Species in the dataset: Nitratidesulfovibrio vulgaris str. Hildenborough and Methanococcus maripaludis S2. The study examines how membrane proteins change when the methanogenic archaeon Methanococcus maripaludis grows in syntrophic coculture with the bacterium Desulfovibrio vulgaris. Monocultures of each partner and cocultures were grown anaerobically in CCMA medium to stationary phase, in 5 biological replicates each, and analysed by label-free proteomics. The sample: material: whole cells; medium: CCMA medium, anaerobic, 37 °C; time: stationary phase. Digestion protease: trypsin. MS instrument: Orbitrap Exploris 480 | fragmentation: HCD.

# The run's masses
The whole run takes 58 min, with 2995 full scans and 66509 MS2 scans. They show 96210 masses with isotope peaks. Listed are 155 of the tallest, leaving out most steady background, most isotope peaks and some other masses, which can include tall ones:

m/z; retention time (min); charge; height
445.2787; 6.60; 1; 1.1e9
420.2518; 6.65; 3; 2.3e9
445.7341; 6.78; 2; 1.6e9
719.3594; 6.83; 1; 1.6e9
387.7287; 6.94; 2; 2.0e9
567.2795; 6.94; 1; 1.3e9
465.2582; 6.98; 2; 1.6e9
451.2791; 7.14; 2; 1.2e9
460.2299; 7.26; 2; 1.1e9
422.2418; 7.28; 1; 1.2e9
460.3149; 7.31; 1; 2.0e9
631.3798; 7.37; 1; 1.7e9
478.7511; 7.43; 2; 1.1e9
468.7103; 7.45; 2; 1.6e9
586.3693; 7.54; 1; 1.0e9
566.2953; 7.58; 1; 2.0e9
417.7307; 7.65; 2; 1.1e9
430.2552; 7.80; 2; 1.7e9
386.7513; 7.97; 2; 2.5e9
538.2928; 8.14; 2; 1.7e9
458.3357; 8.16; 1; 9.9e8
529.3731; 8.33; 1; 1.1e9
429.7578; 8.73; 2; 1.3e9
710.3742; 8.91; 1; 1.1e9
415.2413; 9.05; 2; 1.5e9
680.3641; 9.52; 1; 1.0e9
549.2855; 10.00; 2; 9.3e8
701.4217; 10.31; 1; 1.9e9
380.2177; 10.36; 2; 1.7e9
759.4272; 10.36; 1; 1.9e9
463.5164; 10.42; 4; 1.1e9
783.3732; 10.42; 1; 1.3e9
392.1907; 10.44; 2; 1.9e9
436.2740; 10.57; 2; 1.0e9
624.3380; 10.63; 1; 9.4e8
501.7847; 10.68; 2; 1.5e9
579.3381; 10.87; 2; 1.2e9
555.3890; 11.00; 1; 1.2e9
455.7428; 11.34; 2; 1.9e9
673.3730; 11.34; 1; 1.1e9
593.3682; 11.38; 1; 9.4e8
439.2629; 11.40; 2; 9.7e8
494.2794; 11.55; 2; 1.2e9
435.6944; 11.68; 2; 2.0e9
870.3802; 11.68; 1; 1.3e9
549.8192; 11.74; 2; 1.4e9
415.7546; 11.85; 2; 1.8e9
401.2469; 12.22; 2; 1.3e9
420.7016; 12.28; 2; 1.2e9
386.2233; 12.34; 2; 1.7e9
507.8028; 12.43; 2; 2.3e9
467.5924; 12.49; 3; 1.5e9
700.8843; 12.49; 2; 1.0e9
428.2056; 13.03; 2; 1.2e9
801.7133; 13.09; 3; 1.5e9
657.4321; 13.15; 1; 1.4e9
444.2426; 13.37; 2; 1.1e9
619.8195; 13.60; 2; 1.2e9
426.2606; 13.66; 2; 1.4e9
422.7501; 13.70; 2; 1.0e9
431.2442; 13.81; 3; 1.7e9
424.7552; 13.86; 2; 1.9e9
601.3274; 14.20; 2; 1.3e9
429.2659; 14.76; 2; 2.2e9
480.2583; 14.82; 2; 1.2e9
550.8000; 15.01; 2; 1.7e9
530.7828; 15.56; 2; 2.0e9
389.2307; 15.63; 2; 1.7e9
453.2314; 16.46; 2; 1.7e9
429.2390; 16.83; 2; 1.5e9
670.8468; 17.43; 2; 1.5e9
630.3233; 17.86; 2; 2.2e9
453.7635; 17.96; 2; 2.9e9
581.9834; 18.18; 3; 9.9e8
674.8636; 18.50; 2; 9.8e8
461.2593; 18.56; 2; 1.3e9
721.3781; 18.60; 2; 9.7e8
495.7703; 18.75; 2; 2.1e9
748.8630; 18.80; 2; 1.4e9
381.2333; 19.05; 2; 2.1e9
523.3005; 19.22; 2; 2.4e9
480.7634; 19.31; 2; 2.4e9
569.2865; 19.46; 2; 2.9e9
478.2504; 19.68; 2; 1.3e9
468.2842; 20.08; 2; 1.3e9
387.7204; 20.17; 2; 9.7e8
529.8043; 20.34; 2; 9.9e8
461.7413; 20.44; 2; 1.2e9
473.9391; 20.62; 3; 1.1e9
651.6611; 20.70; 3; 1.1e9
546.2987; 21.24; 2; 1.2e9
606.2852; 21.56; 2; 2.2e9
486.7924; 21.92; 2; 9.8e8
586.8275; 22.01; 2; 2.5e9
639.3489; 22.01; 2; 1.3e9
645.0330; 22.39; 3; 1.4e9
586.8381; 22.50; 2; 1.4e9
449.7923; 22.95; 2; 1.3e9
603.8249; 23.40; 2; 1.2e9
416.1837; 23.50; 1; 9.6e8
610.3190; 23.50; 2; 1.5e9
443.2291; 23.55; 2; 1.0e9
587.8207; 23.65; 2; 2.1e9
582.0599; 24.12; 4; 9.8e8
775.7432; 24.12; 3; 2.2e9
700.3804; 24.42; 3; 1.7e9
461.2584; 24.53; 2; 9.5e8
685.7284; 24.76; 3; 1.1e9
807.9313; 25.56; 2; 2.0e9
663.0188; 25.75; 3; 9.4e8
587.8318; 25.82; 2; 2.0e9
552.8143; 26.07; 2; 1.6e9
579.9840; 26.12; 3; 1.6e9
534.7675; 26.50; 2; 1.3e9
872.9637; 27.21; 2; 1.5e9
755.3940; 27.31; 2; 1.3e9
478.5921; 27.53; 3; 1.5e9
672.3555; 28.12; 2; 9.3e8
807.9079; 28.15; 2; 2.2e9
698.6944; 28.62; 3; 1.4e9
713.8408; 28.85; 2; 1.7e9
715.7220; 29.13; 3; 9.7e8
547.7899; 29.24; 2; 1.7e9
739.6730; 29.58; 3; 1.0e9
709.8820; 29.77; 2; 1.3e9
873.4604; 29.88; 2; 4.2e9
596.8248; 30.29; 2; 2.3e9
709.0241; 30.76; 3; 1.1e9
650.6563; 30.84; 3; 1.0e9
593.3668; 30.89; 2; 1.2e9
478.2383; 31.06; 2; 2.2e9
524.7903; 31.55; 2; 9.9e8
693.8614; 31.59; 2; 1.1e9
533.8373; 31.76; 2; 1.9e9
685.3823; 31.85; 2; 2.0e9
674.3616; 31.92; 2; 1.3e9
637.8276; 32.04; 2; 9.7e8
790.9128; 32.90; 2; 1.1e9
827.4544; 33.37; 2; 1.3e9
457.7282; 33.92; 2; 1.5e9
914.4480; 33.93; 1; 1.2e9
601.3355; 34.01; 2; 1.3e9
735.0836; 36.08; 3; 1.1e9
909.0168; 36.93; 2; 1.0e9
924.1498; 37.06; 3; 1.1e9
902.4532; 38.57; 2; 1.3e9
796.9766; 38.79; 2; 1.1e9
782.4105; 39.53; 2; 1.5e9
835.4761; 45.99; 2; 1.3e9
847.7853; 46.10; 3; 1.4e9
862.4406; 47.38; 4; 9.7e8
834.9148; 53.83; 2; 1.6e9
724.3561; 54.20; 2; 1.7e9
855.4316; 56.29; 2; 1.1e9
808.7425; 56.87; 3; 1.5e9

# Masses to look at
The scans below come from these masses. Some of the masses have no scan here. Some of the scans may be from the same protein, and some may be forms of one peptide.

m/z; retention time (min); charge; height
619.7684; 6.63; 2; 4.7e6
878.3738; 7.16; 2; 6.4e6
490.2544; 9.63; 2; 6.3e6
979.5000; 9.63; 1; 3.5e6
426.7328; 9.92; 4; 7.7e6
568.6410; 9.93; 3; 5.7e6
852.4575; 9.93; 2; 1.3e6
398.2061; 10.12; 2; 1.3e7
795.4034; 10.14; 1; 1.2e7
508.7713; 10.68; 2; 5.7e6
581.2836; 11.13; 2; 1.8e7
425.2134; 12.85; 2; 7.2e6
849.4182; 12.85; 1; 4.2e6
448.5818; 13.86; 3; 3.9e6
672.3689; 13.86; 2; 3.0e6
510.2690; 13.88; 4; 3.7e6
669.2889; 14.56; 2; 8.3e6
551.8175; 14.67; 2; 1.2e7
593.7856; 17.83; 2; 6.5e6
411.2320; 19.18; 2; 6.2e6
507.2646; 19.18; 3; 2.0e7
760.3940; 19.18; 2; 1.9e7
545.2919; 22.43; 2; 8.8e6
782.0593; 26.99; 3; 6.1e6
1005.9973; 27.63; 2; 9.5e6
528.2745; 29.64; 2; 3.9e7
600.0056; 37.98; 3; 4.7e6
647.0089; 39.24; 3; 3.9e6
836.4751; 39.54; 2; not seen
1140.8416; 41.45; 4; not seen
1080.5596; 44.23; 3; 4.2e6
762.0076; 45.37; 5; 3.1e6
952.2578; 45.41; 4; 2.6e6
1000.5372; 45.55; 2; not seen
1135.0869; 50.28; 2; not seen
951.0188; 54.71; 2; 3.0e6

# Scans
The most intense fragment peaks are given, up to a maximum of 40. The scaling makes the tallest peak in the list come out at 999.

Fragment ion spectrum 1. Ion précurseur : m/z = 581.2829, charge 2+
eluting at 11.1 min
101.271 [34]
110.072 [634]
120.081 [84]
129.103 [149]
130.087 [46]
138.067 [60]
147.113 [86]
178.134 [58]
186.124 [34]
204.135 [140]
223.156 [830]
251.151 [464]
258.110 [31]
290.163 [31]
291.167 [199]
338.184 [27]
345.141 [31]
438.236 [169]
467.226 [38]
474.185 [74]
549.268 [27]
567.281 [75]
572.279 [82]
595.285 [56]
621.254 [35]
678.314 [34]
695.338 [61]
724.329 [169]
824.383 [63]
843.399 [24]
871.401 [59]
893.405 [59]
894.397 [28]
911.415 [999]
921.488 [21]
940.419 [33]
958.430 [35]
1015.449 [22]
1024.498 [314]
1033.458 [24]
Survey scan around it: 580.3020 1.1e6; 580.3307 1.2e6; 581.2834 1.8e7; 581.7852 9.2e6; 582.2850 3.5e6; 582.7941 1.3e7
Peptide call: HISEQEFSGK, firm, 99%
Marked peaks: Imm-H 110.07; Imm-F 120.08; y1-H2O 129.10; y1-NH3 130.09; y1 147.11; y2-H2O 186.12; y2 204.14; a2 223.16; b2 251.15; EQ internal 258.11; y3 291.17; b3 338.18; SEQ internal 345.14; y4 438.24; b4 467.23; SEQE internal 474.19; y5-H2O 549.27; y5 567.28; prec-H2O++ 572.28; b5 595.29; y6-NH3 678.31; y6 695.34; b6 724.33; y7 824.38; a7 843.40; b7 871.40; y8-H2O 893.41; y8 911.42; b8-H2O 940.42; b8 958.43; b9 1015.45; y9 1024.50

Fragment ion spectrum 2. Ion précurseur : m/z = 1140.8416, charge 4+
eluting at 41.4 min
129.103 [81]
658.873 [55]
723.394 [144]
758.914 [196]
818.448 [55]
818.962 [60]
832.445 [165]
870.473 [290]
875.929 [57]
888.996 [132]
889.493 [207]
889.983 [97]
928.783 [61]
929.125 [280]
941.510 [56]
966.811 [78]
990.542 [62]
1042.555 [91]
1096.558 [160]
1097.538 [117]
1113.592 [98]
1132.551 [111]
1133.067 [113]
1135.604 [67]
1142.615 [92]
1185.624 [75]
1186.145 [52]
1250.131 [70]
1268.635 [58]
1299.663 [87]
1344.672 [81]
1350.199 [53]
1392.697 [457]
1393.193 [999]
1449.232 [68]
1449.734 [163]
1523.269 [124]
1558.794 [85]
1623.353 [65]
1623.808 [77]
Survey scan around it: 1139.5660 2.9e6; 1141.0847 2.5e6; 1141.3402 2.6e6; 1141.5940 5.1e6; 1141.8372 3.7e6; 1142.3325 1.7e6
Peptide call: no confident match

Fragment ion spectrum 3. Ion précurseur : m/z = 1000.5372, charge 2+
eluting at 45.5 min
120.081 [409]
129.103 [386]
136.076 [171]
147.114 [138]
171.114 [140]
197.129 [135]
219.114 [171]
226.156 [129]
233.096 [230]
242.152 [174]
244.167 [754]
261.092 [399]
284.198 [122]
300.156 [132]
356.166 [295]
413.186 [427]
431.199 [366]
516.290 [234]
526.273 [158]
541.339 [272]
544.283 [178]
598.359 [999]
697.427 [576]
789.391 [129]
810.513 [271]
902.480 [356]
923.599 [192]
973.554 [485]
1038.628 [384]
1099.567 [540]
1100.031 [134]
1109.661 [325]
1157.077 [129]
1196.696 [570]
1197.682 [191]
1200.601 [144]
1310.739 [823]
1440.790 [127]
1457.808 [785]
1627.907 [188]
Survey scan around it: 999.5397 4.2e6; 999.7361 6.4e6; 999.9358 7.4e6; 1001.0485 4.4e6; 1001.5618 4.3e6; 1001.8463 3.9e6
Peptide call: none found

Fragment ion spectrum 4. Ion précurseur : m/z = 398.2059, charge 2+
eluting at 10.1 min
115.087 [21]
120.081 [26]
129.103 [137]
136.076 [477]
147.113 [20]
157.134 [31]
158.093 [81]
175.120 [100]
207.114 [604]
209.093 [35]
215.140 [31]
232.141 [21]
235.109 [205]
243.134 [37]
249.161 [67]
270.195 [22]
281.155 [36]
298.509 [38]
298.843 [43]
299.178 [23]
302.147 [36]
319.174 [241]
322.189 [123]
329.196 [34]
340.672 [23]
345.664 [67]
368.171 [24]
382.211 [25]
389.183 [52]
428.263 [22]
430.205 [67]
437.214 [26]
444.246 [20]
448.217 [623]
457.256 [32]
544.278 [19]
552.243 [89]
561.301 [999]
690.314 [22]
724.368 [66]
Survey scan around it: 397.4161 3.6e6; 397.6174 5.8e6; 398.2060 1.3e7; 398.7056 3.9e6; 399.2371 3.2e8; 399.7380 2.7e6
Peptide call: AYIESGR, firm, 99%
Marked peaks: Imm-Y 136.08; y1-NH3 158.09; y1 175.12; a2 207.11; IE-CO internal 215.14; y2 232.14; b2 235.11; IE internal 243.13; y5++ 281.16; y3-NH3 302.15; y3 319.17; y4-H2O 430.21; y4 448.22; y5-NH3 544.28; y5 561.30; y6 724.37

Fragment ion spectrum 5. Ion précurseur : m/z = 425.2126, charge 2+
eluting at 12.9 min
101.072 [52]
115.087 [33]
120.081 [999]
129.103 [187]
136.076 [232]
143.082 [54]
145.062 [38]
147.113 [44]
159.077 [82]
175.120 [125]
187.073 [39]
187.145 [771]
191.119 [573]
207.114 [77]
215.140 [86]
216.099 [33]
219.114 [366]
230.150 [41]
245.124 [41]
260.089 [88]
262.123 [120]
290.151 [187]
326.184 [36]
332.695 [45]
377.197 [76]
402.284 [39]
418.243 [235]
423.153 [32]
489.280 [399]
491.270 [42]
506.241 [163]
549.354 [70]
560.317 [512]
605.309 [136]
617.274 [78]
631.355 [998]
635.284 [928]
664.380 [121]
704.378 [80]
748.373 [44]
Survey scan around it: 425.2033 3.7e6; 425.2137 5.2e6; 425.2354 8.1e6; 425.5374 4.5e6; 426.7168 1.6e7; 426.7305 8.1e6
Peptide call: TIEEMAR, firm, 99%
Marked peaks: y1 175.12; a2 187.15; b2 215.14; y3 377.20; y4 506.24; y5-H2O 617.27; y5 635.28; y6 748.37
Probable second peptide in the scan: AFAAAGVSR/2 at m/z 425.24, with b2 219.11; b3 290.15; y4 418.24; y5 489.28; y6 560.32; y7 631.36

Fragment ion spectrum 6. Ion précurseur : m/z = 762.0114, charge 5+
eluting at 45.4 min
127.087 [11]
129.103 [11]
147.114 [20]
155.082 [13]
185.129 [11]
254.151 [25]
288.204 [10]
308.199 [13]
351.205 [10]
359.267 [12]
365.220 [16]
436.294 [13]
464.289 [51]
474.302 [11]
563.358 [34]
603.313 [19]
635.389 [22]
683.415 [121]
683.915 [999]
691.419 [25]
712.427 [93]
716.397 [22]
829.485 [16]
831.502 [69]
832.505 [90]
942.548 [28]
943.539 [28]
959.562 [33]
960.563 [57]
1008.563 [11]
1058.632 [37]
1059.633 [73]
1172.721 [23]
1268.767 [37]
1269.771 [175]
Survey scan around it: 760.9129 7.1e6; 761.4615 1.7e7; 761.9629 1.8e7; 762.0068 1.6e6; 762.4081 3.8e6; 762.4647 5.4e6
Peptide call: LALMMPGADAPRPHFHVAVLDPAAQDAALLLAEDLR, tentative, 60%
Marked peaks: b2 185.13; y2 288.20; y5 603.31; y6 716.40; y7 829.49
Probable second peptide in the scan: VGPPIVQPFIDLVK/2 at m/z 761.46, with y1 147.11; b3 254.15; b4 351.21; y3 359.27; b5 464.29; b6 563.36; b7 691.42; y7 831.50; y8 959.56; y9 1058.63; y11 1268.77

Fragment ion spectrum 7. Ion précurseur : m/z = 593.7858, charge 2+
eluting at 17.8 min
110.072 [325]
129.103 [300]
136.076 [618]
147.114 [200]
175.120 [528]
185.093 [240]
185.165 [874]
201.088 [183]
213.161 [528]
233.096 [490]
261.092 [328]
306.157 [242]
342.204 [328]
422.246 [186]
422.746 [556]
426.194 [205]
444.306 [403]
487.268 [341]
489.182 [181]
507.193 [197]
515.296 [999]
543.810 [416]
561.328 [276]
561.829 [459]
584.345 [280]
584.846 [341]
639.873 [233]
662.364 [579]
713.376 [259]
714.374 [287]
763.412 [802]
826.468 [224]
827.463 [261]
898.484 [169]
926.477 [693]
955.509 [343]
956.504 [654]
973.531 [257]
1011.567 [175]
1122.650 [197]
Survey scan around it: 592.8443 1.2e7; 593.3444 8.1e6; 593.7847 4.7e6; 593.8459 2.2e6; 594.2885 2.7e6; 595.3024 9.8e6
Peptide call: EMYTFPDRK, firm, 99%
Marked peaks: y1-H2O 129.10; Imm-Y 136.08; y1 147.11; a2 233.10; b2 261.09; b4-H2O 507.19; y4 515.30; y5 662.36; y6 763.41; y7 926.48

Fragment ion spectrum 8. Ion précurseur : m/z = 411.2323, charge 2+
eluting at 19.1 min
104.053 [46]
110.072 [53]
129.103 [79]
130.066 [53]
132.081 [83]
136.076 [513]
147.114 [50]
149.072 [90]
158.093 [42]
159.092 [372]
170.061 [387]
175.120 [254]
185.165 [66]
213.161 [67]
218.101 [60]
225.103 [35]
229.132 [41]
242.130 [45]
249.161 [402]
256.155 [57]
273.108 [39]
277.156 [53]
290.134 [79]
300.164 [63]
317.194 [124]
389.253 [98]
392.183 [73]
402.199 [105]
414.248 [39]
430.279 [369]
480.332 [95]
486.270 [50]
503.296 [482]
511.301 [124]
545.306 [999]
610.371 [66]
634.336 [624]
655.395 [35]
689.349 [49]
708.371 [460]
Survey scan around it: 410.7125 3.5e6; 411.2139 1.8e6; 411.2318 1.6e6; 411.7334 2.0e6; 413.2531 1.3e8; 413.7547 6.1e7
Peptide call: LYDLAAR, firm, 99%
Marked peaks: Imm-Y 136.08; y1-NH3 158.09; y1 175.12; y2-NH3 229.13; a2 249.16; b2 277.16; y3-NH3 300.16; y3 317.19; b3 392.18; y4 430.28; y5 545.31; y6 708.37

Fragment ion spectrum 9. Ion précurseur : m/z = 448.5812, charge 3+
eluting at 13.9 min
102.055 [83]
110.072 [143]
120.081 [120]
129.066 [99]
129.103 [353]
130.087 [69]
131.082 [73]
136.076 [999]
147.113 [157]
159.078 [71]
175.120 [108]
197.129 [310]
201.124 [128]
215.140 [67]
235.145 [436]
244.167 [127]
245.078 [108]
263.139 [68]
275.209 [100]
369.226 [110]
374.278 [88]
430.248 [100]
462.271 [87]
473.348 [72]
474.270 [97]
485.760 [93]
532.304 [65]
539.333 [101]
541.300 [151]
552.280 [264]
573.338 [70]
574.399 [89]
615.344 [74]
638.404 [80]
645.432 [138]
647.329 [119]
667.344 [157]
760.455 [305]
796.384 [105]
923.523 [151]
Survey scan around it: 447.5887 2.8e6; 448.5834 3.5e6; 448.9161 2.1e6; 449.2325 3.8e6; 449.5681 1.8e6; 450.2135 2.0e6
Peptide call: YVGTYDATVVKK, firm, 99%
Marked peaks: y1-H2O 129.10; y1-NH3 130.09; GT-CO internal 131.08; Imm-Y 136.08; y1 147.11; GT internal 159.08; TV internal 201.12; a2 235.15; b2 263.14; y2 275.21; y3 374.28; y8++ 462.27; y4 473.35; y10++ 541.30; y5 574.40; y6 645.43; y7 760.46; y8 923.52

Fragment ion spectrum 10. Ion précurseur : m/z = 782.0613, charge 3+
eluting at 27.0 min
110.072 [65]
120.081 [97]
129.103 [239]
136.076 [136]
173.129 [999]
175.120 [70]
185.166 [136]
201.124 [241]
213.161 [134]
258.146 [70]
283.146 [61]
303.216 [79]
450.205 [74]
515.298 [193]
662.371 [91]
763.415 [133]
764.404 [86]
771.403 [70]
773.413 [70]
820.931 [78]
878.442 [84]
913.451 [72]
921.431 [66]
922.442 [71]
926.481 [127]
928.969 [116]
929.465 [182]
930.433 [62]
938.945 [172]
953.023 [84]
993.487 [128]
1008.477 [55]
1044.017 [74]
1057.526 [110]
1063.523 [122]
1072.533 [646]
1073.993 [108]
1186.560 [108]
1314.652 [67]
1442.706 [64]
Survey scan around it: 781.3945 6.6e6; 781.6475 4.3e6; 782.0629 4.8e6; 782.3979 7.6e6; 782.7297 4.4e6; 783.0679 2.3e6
Compared with scan 7, this peptide measures about 1157.61 Da heavier. The peaks in common include scan 7's y4, y5, y6 and y7.
Peptide call: SIGTETDVVQKEMYTFPDRK, firm, 99%
Marked peaks: Imm-F 120.08; y1-H2O 129.10; Imm-Y 136.08; a2 173.13; b2 201.12; b3 258.15; y2 303.22; y4 515.30; y5 662.37; y6 763.42; y12++ 771.40; y13++ 820.93; y14++ 878.44; y7 926.48; y15++ 928.97; y15++ isotope 929.47; y16++ 993.49; y17++ 1044.02; y8 1057.53; y18-H2O++ 1063.52; y18++ 1072.53; y9 1186.56; y10 1314.65; y11 1442.71

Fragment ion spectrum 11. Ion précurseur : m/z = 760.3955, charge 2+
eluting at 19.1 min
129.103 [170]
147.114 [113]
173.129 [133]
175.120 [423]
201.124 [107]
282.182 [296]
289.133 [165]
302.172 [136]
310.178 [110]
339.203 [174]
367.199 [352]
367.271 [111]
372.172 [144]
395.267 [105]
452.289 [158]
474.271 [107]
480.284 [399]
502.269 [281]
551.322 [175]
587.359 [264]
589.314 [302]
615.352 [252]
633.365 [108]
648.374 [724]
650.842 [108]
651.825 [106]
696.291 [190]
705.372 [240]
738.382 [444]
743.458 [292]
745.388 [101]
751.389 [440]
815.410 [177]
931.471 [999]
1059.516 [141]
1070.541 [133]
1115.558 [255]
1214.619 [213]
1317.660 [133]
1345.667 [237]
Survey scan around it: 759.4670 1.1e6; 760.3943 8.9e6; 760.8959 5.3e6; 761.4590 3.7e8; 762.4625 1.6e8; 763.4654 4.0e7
Peptide call: SLTMRPEATAGVMR, firm, 99%
Marked peaks: a2 173.13; y1 175.12; b2 201.12; y2-NH3 289.13; b3 302.17; b5 589.31; y12-NH3++ 651.83; y7 705.37; prec-H2O++ 751.39; b7 815.41; y9 931.47; y10-NH3 1070.54; b11 1115.56; b12 1214.62; b13 1345.67

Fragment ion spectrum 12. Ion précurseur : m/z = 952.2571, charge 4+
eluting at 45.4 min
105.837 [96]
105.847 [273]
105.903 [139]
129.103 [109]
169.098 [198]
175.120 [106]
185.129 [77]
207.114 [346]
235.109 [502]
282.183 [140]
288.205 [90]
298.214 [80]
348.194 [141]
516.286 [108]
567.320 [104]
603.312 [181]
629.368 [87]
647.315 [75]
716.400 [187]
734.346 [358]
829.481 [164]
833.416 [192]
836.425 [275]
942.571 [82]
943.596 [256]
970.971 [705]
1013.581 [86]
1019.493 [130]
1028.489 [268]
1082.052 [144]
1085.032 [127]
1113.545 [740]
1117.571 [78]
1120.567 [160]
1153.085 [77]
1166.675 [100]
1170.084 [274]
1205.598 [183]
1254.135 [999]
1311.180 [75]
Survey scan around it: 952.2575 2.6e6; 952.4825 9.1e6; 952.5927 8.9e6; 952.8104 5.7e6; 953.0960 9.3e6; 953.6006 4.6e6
Peptide call: LALMMPGADAPRPHFHVAVLDPAAQDAALLLAEDLR, good, 90%
Marked peaks: y1 175.12; b2 185.13; y2 288.21; b3 298.21; y5 603.31; y6 716.40; y7 829.48; y8 942.57
Probable second peptide in the scan: SFLPALGIDPERFQYTWVSASEGQR/3 at m/z 952.15, with b2 235.11; b3 348.19; b5 516.29; b6 629.37; y6 647.32; y7 734.35; y8 833.42; y9 1019.49

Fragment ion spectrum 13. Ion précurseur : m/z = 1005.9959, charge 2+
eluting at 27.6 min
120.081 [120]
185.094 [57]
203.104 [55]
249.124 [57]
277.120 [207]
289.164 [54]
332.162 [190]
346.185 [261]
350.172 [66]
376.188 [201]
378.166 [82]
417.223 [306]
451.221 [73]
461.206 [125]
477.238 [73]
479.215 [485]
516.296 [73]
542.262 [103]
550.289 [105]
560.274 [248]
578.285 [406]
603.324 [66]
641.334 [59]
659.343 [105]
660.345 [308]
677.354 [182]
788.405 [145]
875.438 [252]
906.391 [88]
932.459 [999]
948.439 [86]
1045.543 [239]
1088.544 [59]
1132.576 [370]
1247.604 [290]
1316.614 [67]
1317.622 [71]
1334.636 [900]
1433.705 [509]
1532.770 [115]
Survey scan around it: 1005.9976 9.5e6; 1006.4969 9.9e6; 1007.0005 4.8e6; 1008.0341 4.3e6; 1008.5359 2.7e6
Peptide call: TTFEVVSDSIGSQGSVAGGGR, firm, 99%
Marked peaks: Imm-F 120.08; b2-H2O 185.09; b2 203.10; TF internal 249.12; FE internal 277.12; y3 289.16; b3-H2O 332.16; y4 346.19; b3 350.17; FEV internal 376.19; TFE internal 378.17; y5 417.22; a4 451.22; b4-H2O 461.21; TFEV internal 477.24; b4 479.22; y6 516.30; a5 550.29; b5-H2O 560.27; b5 578.29; y7 603.32; b6-H2O 659.34; y8 660.35; b6 677.35; y9 788.41; y10 875.44; y11 932.46; b9-H2O 948.44; y12 1045.54; y13 1132.58; y14 1247.60; y15-H2O 1316.61; y15-H2O isotope 1317.62; y15 1334.64; y16 1433.71; y17 1532.77

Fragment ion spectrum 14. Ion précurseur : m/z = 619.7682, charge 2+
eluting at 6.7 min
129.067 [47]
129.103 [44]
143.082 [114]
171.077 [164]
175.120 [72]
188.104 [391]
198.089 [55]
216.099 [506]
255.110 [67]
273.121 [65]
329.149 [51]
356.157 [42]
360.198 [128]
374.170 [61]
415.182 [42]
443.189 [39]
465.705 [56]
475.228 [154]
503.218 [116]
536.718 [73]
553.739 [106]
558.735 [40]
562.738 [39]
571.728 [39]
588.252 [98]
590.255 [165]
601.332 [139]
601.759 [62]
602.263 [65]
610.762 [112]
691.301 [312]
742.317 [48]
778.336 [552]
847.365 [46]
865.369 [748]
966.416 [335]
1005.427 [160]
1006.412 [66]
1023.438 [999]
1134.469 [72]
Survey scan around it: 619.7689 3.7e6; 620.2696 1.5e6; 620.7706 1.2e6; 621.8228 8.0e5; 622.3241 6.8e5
Peptide call: NTGTSSTDDNAR, firm, 99%
Marked peaks: y1 175.12; a2 188.10; b2-H2O 198.09; b2 216.10; b3-H2O 255.11; b3 273.12; b4-H2O 356.16; y3 360.20; b4 374.17; b5-H2O 443.19; y4 475.23; y10-H2O++ 503.22; y11-H2O++ 553.74; y5 590.26; prec-H2O++ 610.76; y6 691.30; y7 778.34; y8-H2O 847.37; y8 865.37; y9 966.42; y10-H2O 1005.43; y10-NH3 1006.41; y10 1023.44

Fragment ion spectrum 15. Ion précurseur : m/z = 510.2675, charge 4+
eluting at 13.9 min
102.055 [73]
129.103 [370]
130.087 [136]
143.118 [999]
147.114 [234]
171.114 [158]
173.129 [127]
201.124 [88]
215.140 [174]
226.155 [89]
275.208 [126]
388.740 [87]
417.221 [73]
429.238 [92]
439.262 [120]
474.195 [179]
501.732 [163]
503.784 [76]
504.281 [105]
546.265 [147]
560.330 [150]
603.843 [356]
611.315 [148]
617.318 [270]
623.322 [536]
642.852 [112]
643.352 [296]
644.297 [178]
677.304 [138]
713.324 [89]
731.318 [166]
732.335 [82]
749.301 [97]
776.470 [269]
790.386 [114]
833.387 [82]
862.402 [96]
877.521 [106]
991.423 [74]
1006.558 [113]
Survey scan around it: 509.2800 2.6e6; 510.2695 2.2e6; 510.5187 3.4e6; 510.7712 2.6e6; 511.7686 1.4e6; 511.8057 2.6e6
Peptide call: GIDRSDSTSLETPKFEKK, firm, 99%
Marked peaks: Imm-E 102.06; y1-H2O 129.10; y1-NH3 130.09; a2 143.12; y1 147.11; b2 171.11; SL-CO internal 173.13; SL internal 201.12; PK internal 226.16; y2 275.21; y6++ 388.74; y7++ 439.26; DRSD internal 474.20; y8++ 503.78; y9++ 560.33; y10++ 603.84; y16+++ 623.32; b6 644.30; b7-H2O 713.32; y6 776.47; y7 877.52; y8 1006.56

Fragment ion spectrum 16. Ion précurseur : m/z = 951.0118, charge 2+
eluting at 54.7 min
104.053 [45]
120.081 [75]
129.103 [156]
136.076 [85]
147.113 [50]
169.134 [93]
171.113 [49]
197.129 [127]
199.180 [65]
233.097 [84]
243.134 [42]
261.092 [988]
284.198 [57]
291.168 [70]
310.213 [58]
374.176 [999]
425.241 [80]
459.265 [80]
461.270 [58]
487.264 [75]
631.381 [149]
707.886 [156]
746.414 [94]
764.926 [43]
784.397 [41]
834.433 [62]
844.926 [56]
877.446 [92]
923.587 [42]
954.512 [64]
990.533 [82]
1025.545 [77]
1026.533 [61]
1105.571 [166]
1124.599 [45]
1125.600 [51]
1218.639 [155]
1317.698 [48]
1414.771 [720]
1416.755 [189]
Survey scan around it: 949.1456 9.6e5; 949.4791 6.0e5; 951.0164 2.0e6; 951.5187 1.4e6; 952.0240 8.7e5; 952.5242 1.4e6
Peptide call: MEIIPVIDLMDGLAVSGK, firm, 99%
Marked peaks: Imm-M 104.05; y1-H2O 129.10; y1 147.11; PV-CO internal 169.13; GL internal 171.11; PV internal 197.13; a2 233.10; EI internal 243.13; b2 261.09; LAV internal 284.20; y3 291.17; IPV internal 310.21; b3 374.18; PVID internal 425.24; a4 459.27; y5 461.27; b4 487.26; y7 631.38; y14++ 707.89; y8 746.41; y9 877.45; y10 990.53; y11 1105.57; y12 1218.64; y13 1317.70; y14 1414.77

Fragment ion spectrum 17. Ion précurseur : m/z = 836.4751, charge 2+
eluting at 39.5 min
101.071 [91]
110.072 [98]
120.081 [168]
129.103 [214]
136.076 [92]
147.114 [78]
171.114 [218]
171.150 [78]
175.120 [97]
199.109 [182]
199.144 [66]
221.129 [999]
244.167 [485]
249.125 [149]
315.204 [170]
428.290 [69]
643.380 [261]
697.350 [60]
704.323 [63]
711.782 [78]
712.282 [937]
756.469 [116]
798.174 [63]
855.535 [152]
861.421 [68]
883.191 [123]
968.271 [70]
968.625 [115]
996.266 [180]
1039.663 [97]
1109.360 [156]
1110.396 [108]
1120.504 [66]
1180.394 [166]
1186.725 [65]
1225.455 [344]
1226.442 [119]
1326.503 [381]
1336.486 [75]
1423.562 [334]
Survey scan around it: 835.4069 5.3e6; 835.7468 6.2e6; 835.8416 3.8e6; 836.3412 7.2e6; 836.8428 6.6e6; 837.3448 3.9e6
Peptide call: IGGEEFAIVLPGASALK, firm, 99%
Marked peaks: Imm-F 120.08; y1-H2O 129.10; y1 147.11; b2 171.11; y7 643.38; b7 704.32; y8 756.47; y9 855.54; y10 968.63; y11 1039.66; y12 1186.73

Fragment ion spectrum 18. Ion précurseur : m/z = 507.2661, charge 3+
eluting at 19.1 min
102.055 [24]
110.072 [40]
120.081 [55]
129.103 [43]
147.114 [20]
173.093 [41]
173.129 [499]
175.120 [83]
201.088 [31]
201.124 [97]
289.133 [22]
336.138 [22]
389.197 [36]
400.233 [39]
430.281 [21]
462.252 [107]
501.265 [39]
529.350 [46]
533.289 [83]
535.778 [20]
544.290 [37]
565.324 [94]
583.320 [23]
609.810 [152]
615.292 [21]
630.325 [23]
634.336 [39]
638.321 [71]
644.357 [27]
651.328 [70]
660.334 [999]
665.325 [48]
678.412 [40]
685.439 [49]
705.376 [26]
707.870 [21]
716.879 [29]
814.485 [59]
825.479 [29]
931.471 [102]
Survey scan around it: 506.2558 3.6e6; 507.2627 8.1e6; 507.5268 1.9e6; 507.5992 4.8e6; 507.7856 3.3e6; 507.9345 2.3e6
The same neutral mass as scan 11, in a different charge state and at about the same time. The peaks in common include scan 11's b2, y1, y7 and y9.
Peptide call: SLTMRPEATAGVMR, firm, 99%
Marked peaks: Imm-E 102.06; AT internal 173.09; a2 173.13; y1 175.12; EA internal 201.09; b2 201.12; y2-NH3 289.13; TMR internal 389.20; y4 462.25; prec-H2O+++ 501.27; y5 533.29; y10-NH3++ 535.78; y10++ 544.29; y11++ 609.81; y6 634.34; y12-H2O++ 651.33; y12++ 660.33; y7 705.38; y13-H2O++ 707.87; y13++ 716.88; y9 931.47

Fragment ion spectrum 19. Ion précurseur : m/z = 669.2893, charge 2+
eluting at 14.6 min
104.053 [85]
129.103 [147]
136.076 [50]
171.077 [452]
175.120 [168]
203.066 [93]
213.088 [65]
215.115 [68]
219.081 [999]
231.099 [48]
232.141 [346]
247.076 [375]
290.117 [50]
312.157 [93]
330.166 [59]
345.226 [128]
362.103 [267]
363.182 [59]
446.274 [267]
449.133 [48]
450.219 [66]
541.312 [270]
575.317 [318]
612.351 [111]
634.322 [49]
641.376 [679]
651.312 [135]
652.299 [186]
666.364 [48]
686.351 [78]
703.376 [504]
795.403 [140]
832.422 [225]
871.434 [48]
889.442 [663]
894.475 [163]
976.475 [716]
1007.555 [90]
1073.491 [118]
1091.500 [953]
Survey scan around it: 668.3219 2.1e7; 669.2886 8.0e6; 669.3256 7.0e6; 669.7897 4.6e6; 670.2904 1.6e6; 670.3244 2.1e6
Peptide call: DMDSGEQETIGR, firm, 99%
Marked peaks: Imm-M 104.05; y1 175.12; DS internal 203.07; y2-NH3 215.12; a2 219.08; y2 232.14; b2 247.08; y3 345.23; b3 362.10; y4 446.27; b4 449.13; y5 575.32; y6-NH3 686.35; y6 703.38; y7 832.42; y8-H2O 871.43; y8 889.44; y9 976.48; y10-H2O 1073.49; y10 1091.50
Probable second peptide in the scan: ETVLVEYNNKK/2 at m/z 668.86, with b2 231.10; b3 330.17; y5 666.36; y6 795.40; y7 894.48; y8 1007.56

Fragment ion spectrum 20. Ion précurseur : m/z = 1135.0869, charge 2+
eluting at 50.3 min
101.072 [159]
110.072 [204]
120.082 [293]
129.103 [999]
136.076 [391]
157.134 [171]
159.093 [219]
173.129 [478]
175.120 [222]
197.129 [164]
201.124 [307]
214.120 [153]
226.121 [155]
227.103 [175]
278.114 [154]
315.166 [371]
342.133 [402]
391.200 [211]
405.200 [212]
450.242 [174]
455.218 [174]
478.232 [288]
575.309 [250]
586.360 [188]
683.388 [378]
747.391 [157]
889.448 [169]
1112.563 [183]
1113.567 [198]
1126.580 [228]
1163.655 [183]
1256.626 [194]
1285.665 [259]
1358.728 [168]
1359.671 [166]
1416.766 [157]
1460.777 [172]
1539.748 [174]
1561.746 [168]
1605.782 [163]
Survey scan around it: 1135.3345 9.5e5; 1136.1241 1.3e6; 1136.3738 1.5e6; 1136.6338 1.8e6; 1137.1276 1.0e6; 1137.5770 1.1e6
Peptide call: unidentified

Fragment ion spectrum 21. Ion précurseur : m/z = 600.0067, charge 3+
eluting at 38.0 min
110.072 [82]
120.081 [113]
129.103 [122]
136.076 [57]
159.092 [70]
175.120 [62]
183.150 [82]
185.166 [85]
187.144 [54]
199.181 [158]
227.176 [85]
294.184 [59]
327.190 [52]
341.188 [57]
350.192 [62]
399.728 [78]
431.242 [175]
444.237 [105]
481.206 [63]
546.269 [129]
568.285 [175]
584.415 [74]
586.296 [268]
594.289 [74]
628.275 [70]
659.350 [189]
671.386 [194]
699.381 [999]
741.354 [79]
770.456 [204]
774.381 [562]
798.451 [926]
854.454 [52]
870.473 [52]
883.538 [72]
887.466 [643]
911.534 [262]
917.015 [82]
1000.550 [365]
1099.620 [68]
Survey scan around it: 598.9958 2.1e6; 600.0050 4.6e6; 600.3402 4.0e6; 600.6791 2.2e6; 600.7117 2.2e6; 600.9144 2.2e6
Peptide call: GRGDLSLVILDIDHFK, firm, 99%
Marked peaks: Imm-H 110.07; Imm-F 120.08; y1-H2O 129.10; IL-CO internal 199.18; IL internal 227.18; y2 294.18; b7-H2O++ 341.19; b7++ 350.19; b8++ 399.73; y3 431.24; y7++ 444.24; DIDH internal 481.21; y4 546.27; b6-H2O 568.29; b6 586.30; y5 659.35; a7 671.39; b7 699.38; a8 770.46; y6 774.38; b8 798.45; a9 883.54; y7 887.47; b9 911.53; y8 1000.55; y9 1099.62

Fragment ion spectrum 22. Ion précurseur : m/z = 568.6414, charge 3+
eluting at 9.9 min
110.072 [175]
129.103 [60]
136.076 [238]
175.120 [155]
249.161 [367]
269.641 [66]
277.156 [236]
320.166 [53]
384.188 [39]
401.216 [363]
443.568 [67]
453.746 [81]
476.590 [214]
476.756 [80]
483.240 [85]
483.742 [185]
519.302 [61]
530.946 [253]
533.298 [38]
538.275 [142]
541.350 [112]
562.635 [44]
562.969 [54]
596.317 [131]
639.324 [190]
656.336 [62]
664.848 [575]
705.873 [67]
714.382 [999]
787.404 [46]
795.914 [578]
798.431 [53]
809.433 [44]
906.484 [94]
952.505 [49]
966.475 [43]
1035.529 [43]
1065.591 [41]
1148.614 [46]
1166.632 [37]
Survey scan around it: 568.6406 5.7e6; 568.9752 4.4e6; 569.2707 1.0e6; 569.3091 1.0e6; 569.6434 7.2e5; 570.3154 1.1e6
Peptide call: IYVHREPGITHPER, firm, 99%
Marked peaks: Imm-H 110.07; Imm-Y 136.08; y1 175.12; a2 249.16; y4++ 269.64; b2 277.16; y5++ 320.17; y3-NH3 384.19; y3 401.22; y11+++ 443.57; y8++ 453.75; y12+++ 476.59; b8++ 476.76; y13+++ 530.95; b9++ 533.30; y4 538.28; prec-H2O+++ 562.64; prec-NH3+++ 562.97; y10++ 596.32; y5 639.32; y11-NH3++ 656.34; y11++ 664.85; y12-NH3++ 705.87; y12++ 714.38; y13-NH3++ 787.40; y13++ 795.91; b6 798.43; y7 809.43; y8 906.48; b8 952.51; y9 1035.53; b9 1065.59; b10 1166.63

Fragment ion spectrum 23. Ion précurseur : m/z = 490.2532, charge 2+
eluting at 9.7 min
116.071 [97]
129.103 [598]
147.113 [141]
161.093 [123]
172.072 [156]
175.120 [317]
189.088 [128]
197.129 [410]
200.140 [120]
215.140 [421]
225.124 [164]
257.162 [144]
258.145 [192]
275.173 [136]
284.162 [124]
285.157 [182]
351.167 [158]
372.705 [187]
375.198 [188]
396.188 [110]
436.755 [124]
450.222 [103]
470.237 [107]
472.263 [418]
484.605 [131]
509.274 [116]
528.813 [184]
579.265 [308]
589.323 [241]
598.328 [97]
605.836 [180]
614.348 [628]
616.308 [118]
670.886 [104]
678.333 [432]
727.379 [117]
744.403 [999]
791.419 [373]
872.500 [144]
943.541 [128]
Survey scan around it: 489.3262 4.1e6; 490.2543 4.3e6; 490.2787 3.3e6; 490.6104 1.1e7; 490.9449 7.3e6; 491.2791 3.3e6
Peptide call: STLVESSEK, firm, 99%
Marked peaks: y1-H2O 129.10; y1 147.11; a2 161.09; b2 189.09; y2-H2O 258.15; b3-H2O 284.16; y4 450.22; y5 579.27; y6 678.33; y7 791.42

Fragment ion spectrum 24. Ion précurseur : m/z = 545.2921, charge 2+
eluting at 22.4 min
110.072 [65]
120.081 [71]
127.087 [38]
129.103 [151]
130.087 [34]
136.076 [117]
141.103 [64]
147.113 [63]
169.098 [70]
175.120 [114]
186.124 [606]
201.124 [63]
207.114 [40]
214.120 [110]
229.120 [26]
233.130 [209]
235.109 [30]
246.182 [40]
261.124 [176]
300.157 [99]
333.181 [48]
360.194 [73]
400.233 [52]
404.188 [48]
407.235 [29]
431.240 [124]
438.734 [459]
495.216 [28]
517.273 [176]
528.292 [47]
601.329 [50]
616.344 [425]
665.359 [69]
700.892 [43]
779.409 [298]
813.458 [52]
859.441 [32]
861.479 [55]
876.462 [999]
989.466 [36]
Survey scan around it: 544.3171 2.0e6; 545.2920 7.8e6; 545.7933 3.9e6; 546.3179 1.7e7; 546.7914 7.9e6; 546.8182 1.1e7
Peptide call: NVPYVLNDR, firm, 99%
Marked peaks: Imm-Y 136.08; y1 175.12; a2 186.12; b2 214.12; PY-CO internal 233.13; PY internal 261.12; VPY internal 360.19; y3 404.19; y7++ 438.73; y4 517.27; y5 616.34; y6 779.41; y7-NH3 859.44; y7 876.46

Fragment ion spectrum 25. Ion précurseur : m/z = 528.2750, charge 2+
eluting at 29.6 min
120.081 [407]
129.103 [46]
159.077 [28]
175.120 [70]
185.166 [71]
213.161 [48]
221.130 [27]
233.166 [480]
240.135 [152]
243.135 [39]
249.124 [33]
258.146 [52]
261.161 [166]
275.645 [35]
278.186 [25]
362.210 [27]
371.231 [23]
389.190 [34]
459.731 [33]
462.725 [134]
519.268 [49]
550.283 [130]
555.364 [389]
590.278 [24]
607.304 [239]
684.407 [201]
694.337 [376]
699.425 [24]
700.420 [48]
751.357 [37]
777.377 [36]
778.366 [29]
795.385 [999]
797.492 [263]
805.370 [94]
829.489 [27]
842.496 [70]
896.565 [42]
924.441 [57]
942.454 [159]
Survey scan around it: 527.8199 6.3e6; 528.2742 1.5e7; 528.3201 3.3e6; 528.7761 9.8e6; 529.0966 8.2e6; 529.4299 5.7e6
Peptide call: LFTSGPMFR, firm, 99%
Marked peaks: Imm-F 120.08; y1 175.12; FT-CO internal 221.13; a2 233.17; FT internal 249.12; b2 261.16; y4++ 275.65; b3 362.21; y7-H2O++ 389.19; y8-H2O++ 462.73; prec-H2O++ 519.27; y4 550.28; y5-NH3 590.28; y5 607.30; y6 694.34; y7-H2O 777.38; y7 795.39; y8-H2O 924.44; y8 942.45
Probable second peptide in the scan: ASVLEPLGIR/2 at m/z 527.82, with b2 159.08; b3 258.15; b4 371.23; y5 555.36; y6 684.41; y7 797.49; y8 896.57

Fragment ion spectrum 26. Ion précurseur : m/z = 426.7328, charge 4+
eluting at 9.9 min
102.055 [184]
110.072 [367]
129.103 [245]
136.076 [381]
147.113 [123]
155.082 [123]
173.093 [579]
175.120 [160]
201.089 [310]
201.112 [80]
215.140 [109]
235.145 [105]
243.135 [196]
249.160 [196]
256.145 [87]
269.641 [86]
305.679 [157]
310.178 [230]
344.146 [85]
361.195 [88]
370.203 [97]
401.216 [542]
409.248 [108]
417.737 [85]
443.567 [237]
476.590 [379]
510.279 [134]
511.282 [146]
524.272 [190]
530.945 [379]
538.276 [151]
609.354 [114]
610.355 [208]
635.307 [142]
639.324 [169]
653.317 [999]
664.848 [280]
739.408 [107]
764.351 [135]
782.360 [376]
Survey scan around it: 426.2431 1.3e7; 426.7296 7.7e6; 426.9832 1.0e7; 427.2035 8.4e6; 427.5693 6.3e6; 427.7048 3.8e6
The same neutral mass as scan 22, at another charge and at about the same time. Shared peaks include that scan's y3, y4, y4++, y5, y11++, y11+++, y12+++ and y13+++.
Peptide call: IYVHREPGITHPER, firm, 99%
Marked peaks: Imm-E 102.06; Imm-H 110.07; Imm-Y 136.08; y1 175.12; y3++ 201.11; a2 249.16; y4++ 269.64; y3 401.22; y11+++ 443.57; y12+++ 476.59; y13+++ 530.95; y4 538.28; y5 639.32; y11++ 664.85
Probable second peptide in the scan: AEEDVYK/2 at m/z 427.20, with y1 147.11; b2 201.09; y2 310.18; y3 409.25; y4 524.27; y5 653.32; y6 782.36

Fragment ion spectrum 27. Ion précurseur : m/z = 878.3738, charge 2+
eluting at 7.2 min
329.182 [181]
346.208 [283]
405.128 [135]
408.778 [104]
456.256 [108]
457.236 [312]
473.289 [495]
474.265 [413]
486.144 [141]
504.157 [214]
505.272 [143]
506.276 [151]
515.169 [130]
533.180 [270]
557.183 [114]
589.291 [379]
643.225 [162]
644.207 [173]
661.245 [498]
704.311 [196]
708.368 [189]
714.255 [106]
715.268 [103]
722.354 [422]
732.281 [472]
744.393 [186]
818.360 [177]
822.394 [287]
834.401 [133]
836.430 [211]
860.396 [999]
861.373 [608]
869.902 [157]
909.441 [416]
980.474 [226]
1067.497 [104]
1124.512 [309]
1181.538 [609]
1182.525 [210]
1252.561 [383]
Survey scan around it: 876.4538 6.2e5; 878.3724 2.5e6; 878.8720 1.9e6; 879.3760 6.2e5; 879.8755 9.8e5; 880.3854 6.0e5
Peptide call: DSDDAAGGSASGGSASGASTK, good, 90%
Marked peaks: b5-H2O 486.14; b5 504.16; b6-H2O 557.18; y10 822.39; y11 909.44; y12 980.47; y13 1067.50; y14 1124.51; y15 1181.54; y16 1252.56

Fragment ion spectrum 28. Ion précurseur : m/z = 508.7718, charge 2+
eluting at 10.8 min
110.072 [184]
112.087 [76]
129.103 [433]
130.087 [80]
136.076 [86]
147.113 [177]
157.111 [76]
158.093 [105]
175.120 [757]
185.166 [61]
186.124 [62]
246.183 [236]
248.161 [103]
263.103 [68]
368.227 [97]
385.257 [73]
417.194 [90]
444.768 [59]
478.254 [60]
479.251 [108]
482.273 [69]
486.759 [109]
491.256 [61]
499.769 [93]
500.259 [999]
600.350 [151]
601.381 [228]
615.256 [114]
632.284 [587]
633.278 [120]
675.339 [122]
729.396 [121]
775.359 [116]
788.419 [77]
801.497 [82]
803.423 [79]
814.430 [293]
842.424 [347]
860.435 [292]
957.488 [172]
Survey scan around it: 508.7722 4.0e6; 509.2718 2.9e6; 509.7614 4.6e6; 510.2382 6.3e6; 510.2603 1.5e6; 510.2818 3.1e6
Peptide call: RMETNPLR, firm, 99%
Marked peaks: Imm-R-NH3 112.09; y1-H2O 157.11; y1-NH3 158.09; y1 175.12; y3 385.26; b3 417.19; y4-NH3 482.27; prec-H2O++ 499.77; prec-NH3++ 500.26; y5 600.35; b5-NH3 615.26; b5 632.28; y6 729.40; a7 814.43; b7 842.42; y7 860.44

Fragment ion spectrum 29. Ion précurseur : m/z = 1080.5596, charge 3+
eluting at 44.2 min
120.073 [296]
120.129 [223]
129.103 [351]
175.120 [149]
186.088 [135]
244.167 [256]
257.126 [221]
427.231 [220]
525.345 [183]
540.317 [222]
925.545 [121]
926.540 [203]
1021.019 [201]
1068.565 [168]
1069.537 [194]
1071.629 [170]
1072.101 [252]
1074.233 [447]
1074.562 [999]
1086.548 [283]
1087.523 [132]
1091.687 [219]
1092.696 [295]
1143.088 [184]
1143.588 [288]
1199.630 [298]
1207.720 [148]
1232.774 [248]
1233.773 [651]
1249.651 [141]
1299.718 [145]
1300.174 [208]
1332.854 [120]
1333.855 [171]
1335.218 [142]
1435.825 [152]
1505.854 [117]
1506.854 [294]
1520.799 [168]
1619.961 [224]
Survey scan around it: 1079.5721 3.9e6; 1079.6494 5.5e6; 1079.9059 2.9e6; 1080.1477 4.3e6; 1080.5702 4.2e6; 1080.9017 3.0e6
Peptide call: unidentified

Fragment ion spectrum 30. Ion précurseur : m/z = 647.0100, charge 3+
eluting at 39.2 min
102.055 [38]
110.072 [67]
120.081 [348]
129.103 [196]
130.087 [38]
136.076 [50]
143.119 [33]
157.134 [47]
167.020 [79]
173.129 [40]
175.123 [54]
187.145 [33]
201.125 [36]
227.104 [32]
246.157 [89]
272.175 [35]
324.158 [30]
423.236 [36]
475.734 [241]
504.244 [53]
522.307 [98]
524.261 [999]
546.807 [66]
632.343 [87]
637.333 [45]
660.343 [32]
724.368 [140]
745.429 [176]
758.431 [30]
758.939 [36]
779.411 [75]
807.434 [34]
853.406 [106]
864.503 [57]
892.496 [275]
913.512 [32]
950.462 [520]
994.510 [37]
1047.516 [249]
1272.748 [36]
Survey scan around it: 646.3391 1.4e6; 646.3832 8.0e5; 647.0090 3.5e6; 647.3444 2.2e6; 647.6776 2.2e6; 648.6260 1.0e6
Peptide call: IKGFADLFPPESDVFTR, firm, 99%
Marked peaks: Imm-E 102.06; Imm-F 120.08; PE internal 227.10; PPE internal 324.16; y3 423.24; y8++ 475.73; y4 522.31; y9++ 524.26; b6 632.34; y5 637.33; y6 724.37; b7 745.43; y7 853.41; a8 864.50; b8 892.50; y8 950.46; y9 1047.52

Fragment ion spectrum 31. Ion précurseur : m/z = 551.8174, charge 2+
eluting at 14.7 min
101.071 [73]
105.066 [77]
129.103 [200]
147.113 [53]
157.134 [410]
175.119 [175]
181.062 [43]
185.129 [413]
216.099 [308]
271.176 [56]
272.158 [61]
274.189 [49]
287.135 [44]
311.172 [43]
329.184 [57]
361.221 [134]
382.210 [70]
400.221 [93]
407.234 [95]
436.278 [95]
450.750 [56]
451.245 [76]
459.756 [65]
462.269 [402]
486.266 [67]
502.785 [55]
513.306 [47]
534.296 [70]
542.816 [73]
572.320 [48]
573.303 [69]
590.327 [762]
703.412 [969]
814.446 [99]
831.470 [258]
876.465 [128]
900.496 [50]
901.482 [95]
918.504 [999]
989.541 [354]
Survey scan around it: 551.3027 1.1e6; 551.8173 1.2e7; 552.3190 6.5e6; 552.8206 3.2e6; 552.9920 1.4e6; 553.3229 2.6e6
Peptide call: LASQLQTSVR, firm, 99%
Marked peaks: Imm-Q 101.07; a2 157.13; y1 175.12; b2 185.13; SQ internal 216.10; y2 274.19; ASQ internal 287.14; SQL-H2O internal 311.17; SQL internal 329.18; y3 361.22; b4-H2O 382.21; b4 400.22; y7-H2O++ 407.23; y8-H2O++ 450.75; y8-NH3++ 451.25; y8++ 459.76; y4 462.27; y9-H2O++ 486.27; b5 513.31; prec-H2O++ 542.82; y5-H2O 572.32; y5-NH3 573.30; y5 590.33; y6 703.41; y7-NH3 814.45; y7 831.47; y8-H2O 900.50; y8-NH3 901.48; y8 918.50; y9 989.54

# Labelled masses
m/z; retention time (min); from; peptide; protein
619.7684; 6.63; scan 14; NTGTSSTDDNAR; TerC family protein (Q72EL1)
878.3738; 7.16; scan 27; DSDDAAGGSASGGSASGASTK; TerC family protein (Q72EL1)
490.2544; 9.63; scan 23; STLVESSEK; diguanylate cyclase (Q72AX8)
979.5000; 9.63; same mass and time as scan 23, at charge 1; STLVESSEK; diguanylate cyclase (Q72AX8)
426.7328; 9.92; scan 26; IYVHREPGITHPER; diguanylate cyclase (Q72AX8)
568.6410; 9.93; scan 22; IYVHREPGITHPER; diguanylate cyclase (Q72AX8)
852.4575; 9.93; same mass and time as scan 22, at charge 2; IYVHREPGITHPER; diguanylate cyclase (Q72AX8)
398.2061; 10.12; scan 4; AYIESGR; hisS
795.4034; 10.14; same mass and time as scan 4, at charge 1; AYIESGR; hisS
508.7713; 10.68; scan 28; RMETNPLR; hisS
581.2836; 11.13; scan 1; HISEQEFSGK; gatA
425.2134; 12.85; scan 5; TIEEMAR; diguanylate cyclase (Q72AX8)
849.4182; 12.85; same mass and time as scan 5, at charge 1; TIEEMAR; diguanylate cyclase (Q72AX8)
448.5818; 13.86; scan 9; YVGTYDATVVKK; gatA
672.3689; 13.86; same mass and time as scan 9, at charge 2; YVGTYDATVVKK; gatA
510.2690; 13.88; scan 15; GIDRSDSTSLETPKFEKK; gatA
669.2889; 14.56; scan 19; DMDSGEQETIGR; hisS
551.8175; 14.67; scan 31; LASQLQTSVR; diguanylate cyclase (Q72AX8)
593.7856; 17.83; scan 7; EMYTFPDRK; hisS
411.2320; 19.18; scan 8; LYDLAAR; diguanylate cyclase (Q72AX8)
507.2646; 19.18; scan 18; SLTMRPEATAGVMR; hisS
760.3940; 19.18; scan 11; SLTMRPEATAGVMR; hisS
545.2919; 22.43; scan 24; NVPYVLNDR; hisS
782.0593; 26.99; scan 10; SIGTETDVVQKEMYTFPDRK; hisS
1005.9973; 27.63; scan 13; TTFEVVSDSIGSQGSVAGGGR; hisS
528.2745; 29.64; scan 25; LFTSGPMFR; hisS
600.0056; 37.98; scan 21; GRGDLSLVILDIDHFK; diguanylate cyclase (Q72AX8)
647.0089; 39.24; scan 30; IKGFADLFPPESDVFTR; hisS
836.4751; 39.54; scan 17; IGGEEFAIVLPGASALK; diguanylate cyclase (Q72AX8)
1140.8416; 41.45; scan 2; unknown; -
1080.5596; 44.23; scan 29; unknown; -
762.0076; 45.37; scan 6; LALMMPGADAPRPHFHVAVLDPAAQDAALLLAEDLR (uncertain); hisS, if the peptide is right
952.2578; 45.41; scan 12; LALMMPGADAPRPHFHVAVLDPAAQDAALLLAEDLR; hisS
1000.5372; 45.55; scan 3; unknown; -
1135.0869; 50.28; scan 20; unknown; -
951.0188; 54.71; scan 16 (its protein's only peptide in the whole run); MEIIPVIDLMDGLAVSGK; Similar to phosphoribosylformimino-5-aminoimidazole carboxamide ribotide isomerase (Q6LWL9) (rests on one peptide)

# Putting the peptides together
- Scans 1, 9 and 15: 3 peptides of Glutamyl-tRNA(Gln) amidotransferase subunit A (gatA, Q6LX43, Methanococcus maripaludis). These scans cover residues 75-86, 208-225 and 320-329 of its 431 residues.
- Scans 4, 7, 10, 11, 12, 13, 18, 19, 24, 25, 28 and 30: 11 peptides of Histidine--tRNA ligase (hisS, P62379, Nitratidesulfovibrio vulgaris). These scans cover residues 7-23, 54-73, 76-96, 105-113, 199-206, 248-256, 267-287, 312-347 and 394-405 of its 417 residues. Scan 6 may belong here too.
- Scans 5, 8, 17, 21, 22, 23, 26 and 31: 7 peptides of diguanylate cyclase (DVU_1862, Q72AX8, Nitratidesulfovibrio vulgaris). These scans cover residues 128-134, 164-179, 197-230 and 296-318 of its 331 residues.
- Scans 14 and 27: 2 peptides of TerC family protein (DVU_0567, Q72EL1, Nitratidesulfovibrio vulgaris). These scans cover residues 327-359 of its 359 residues.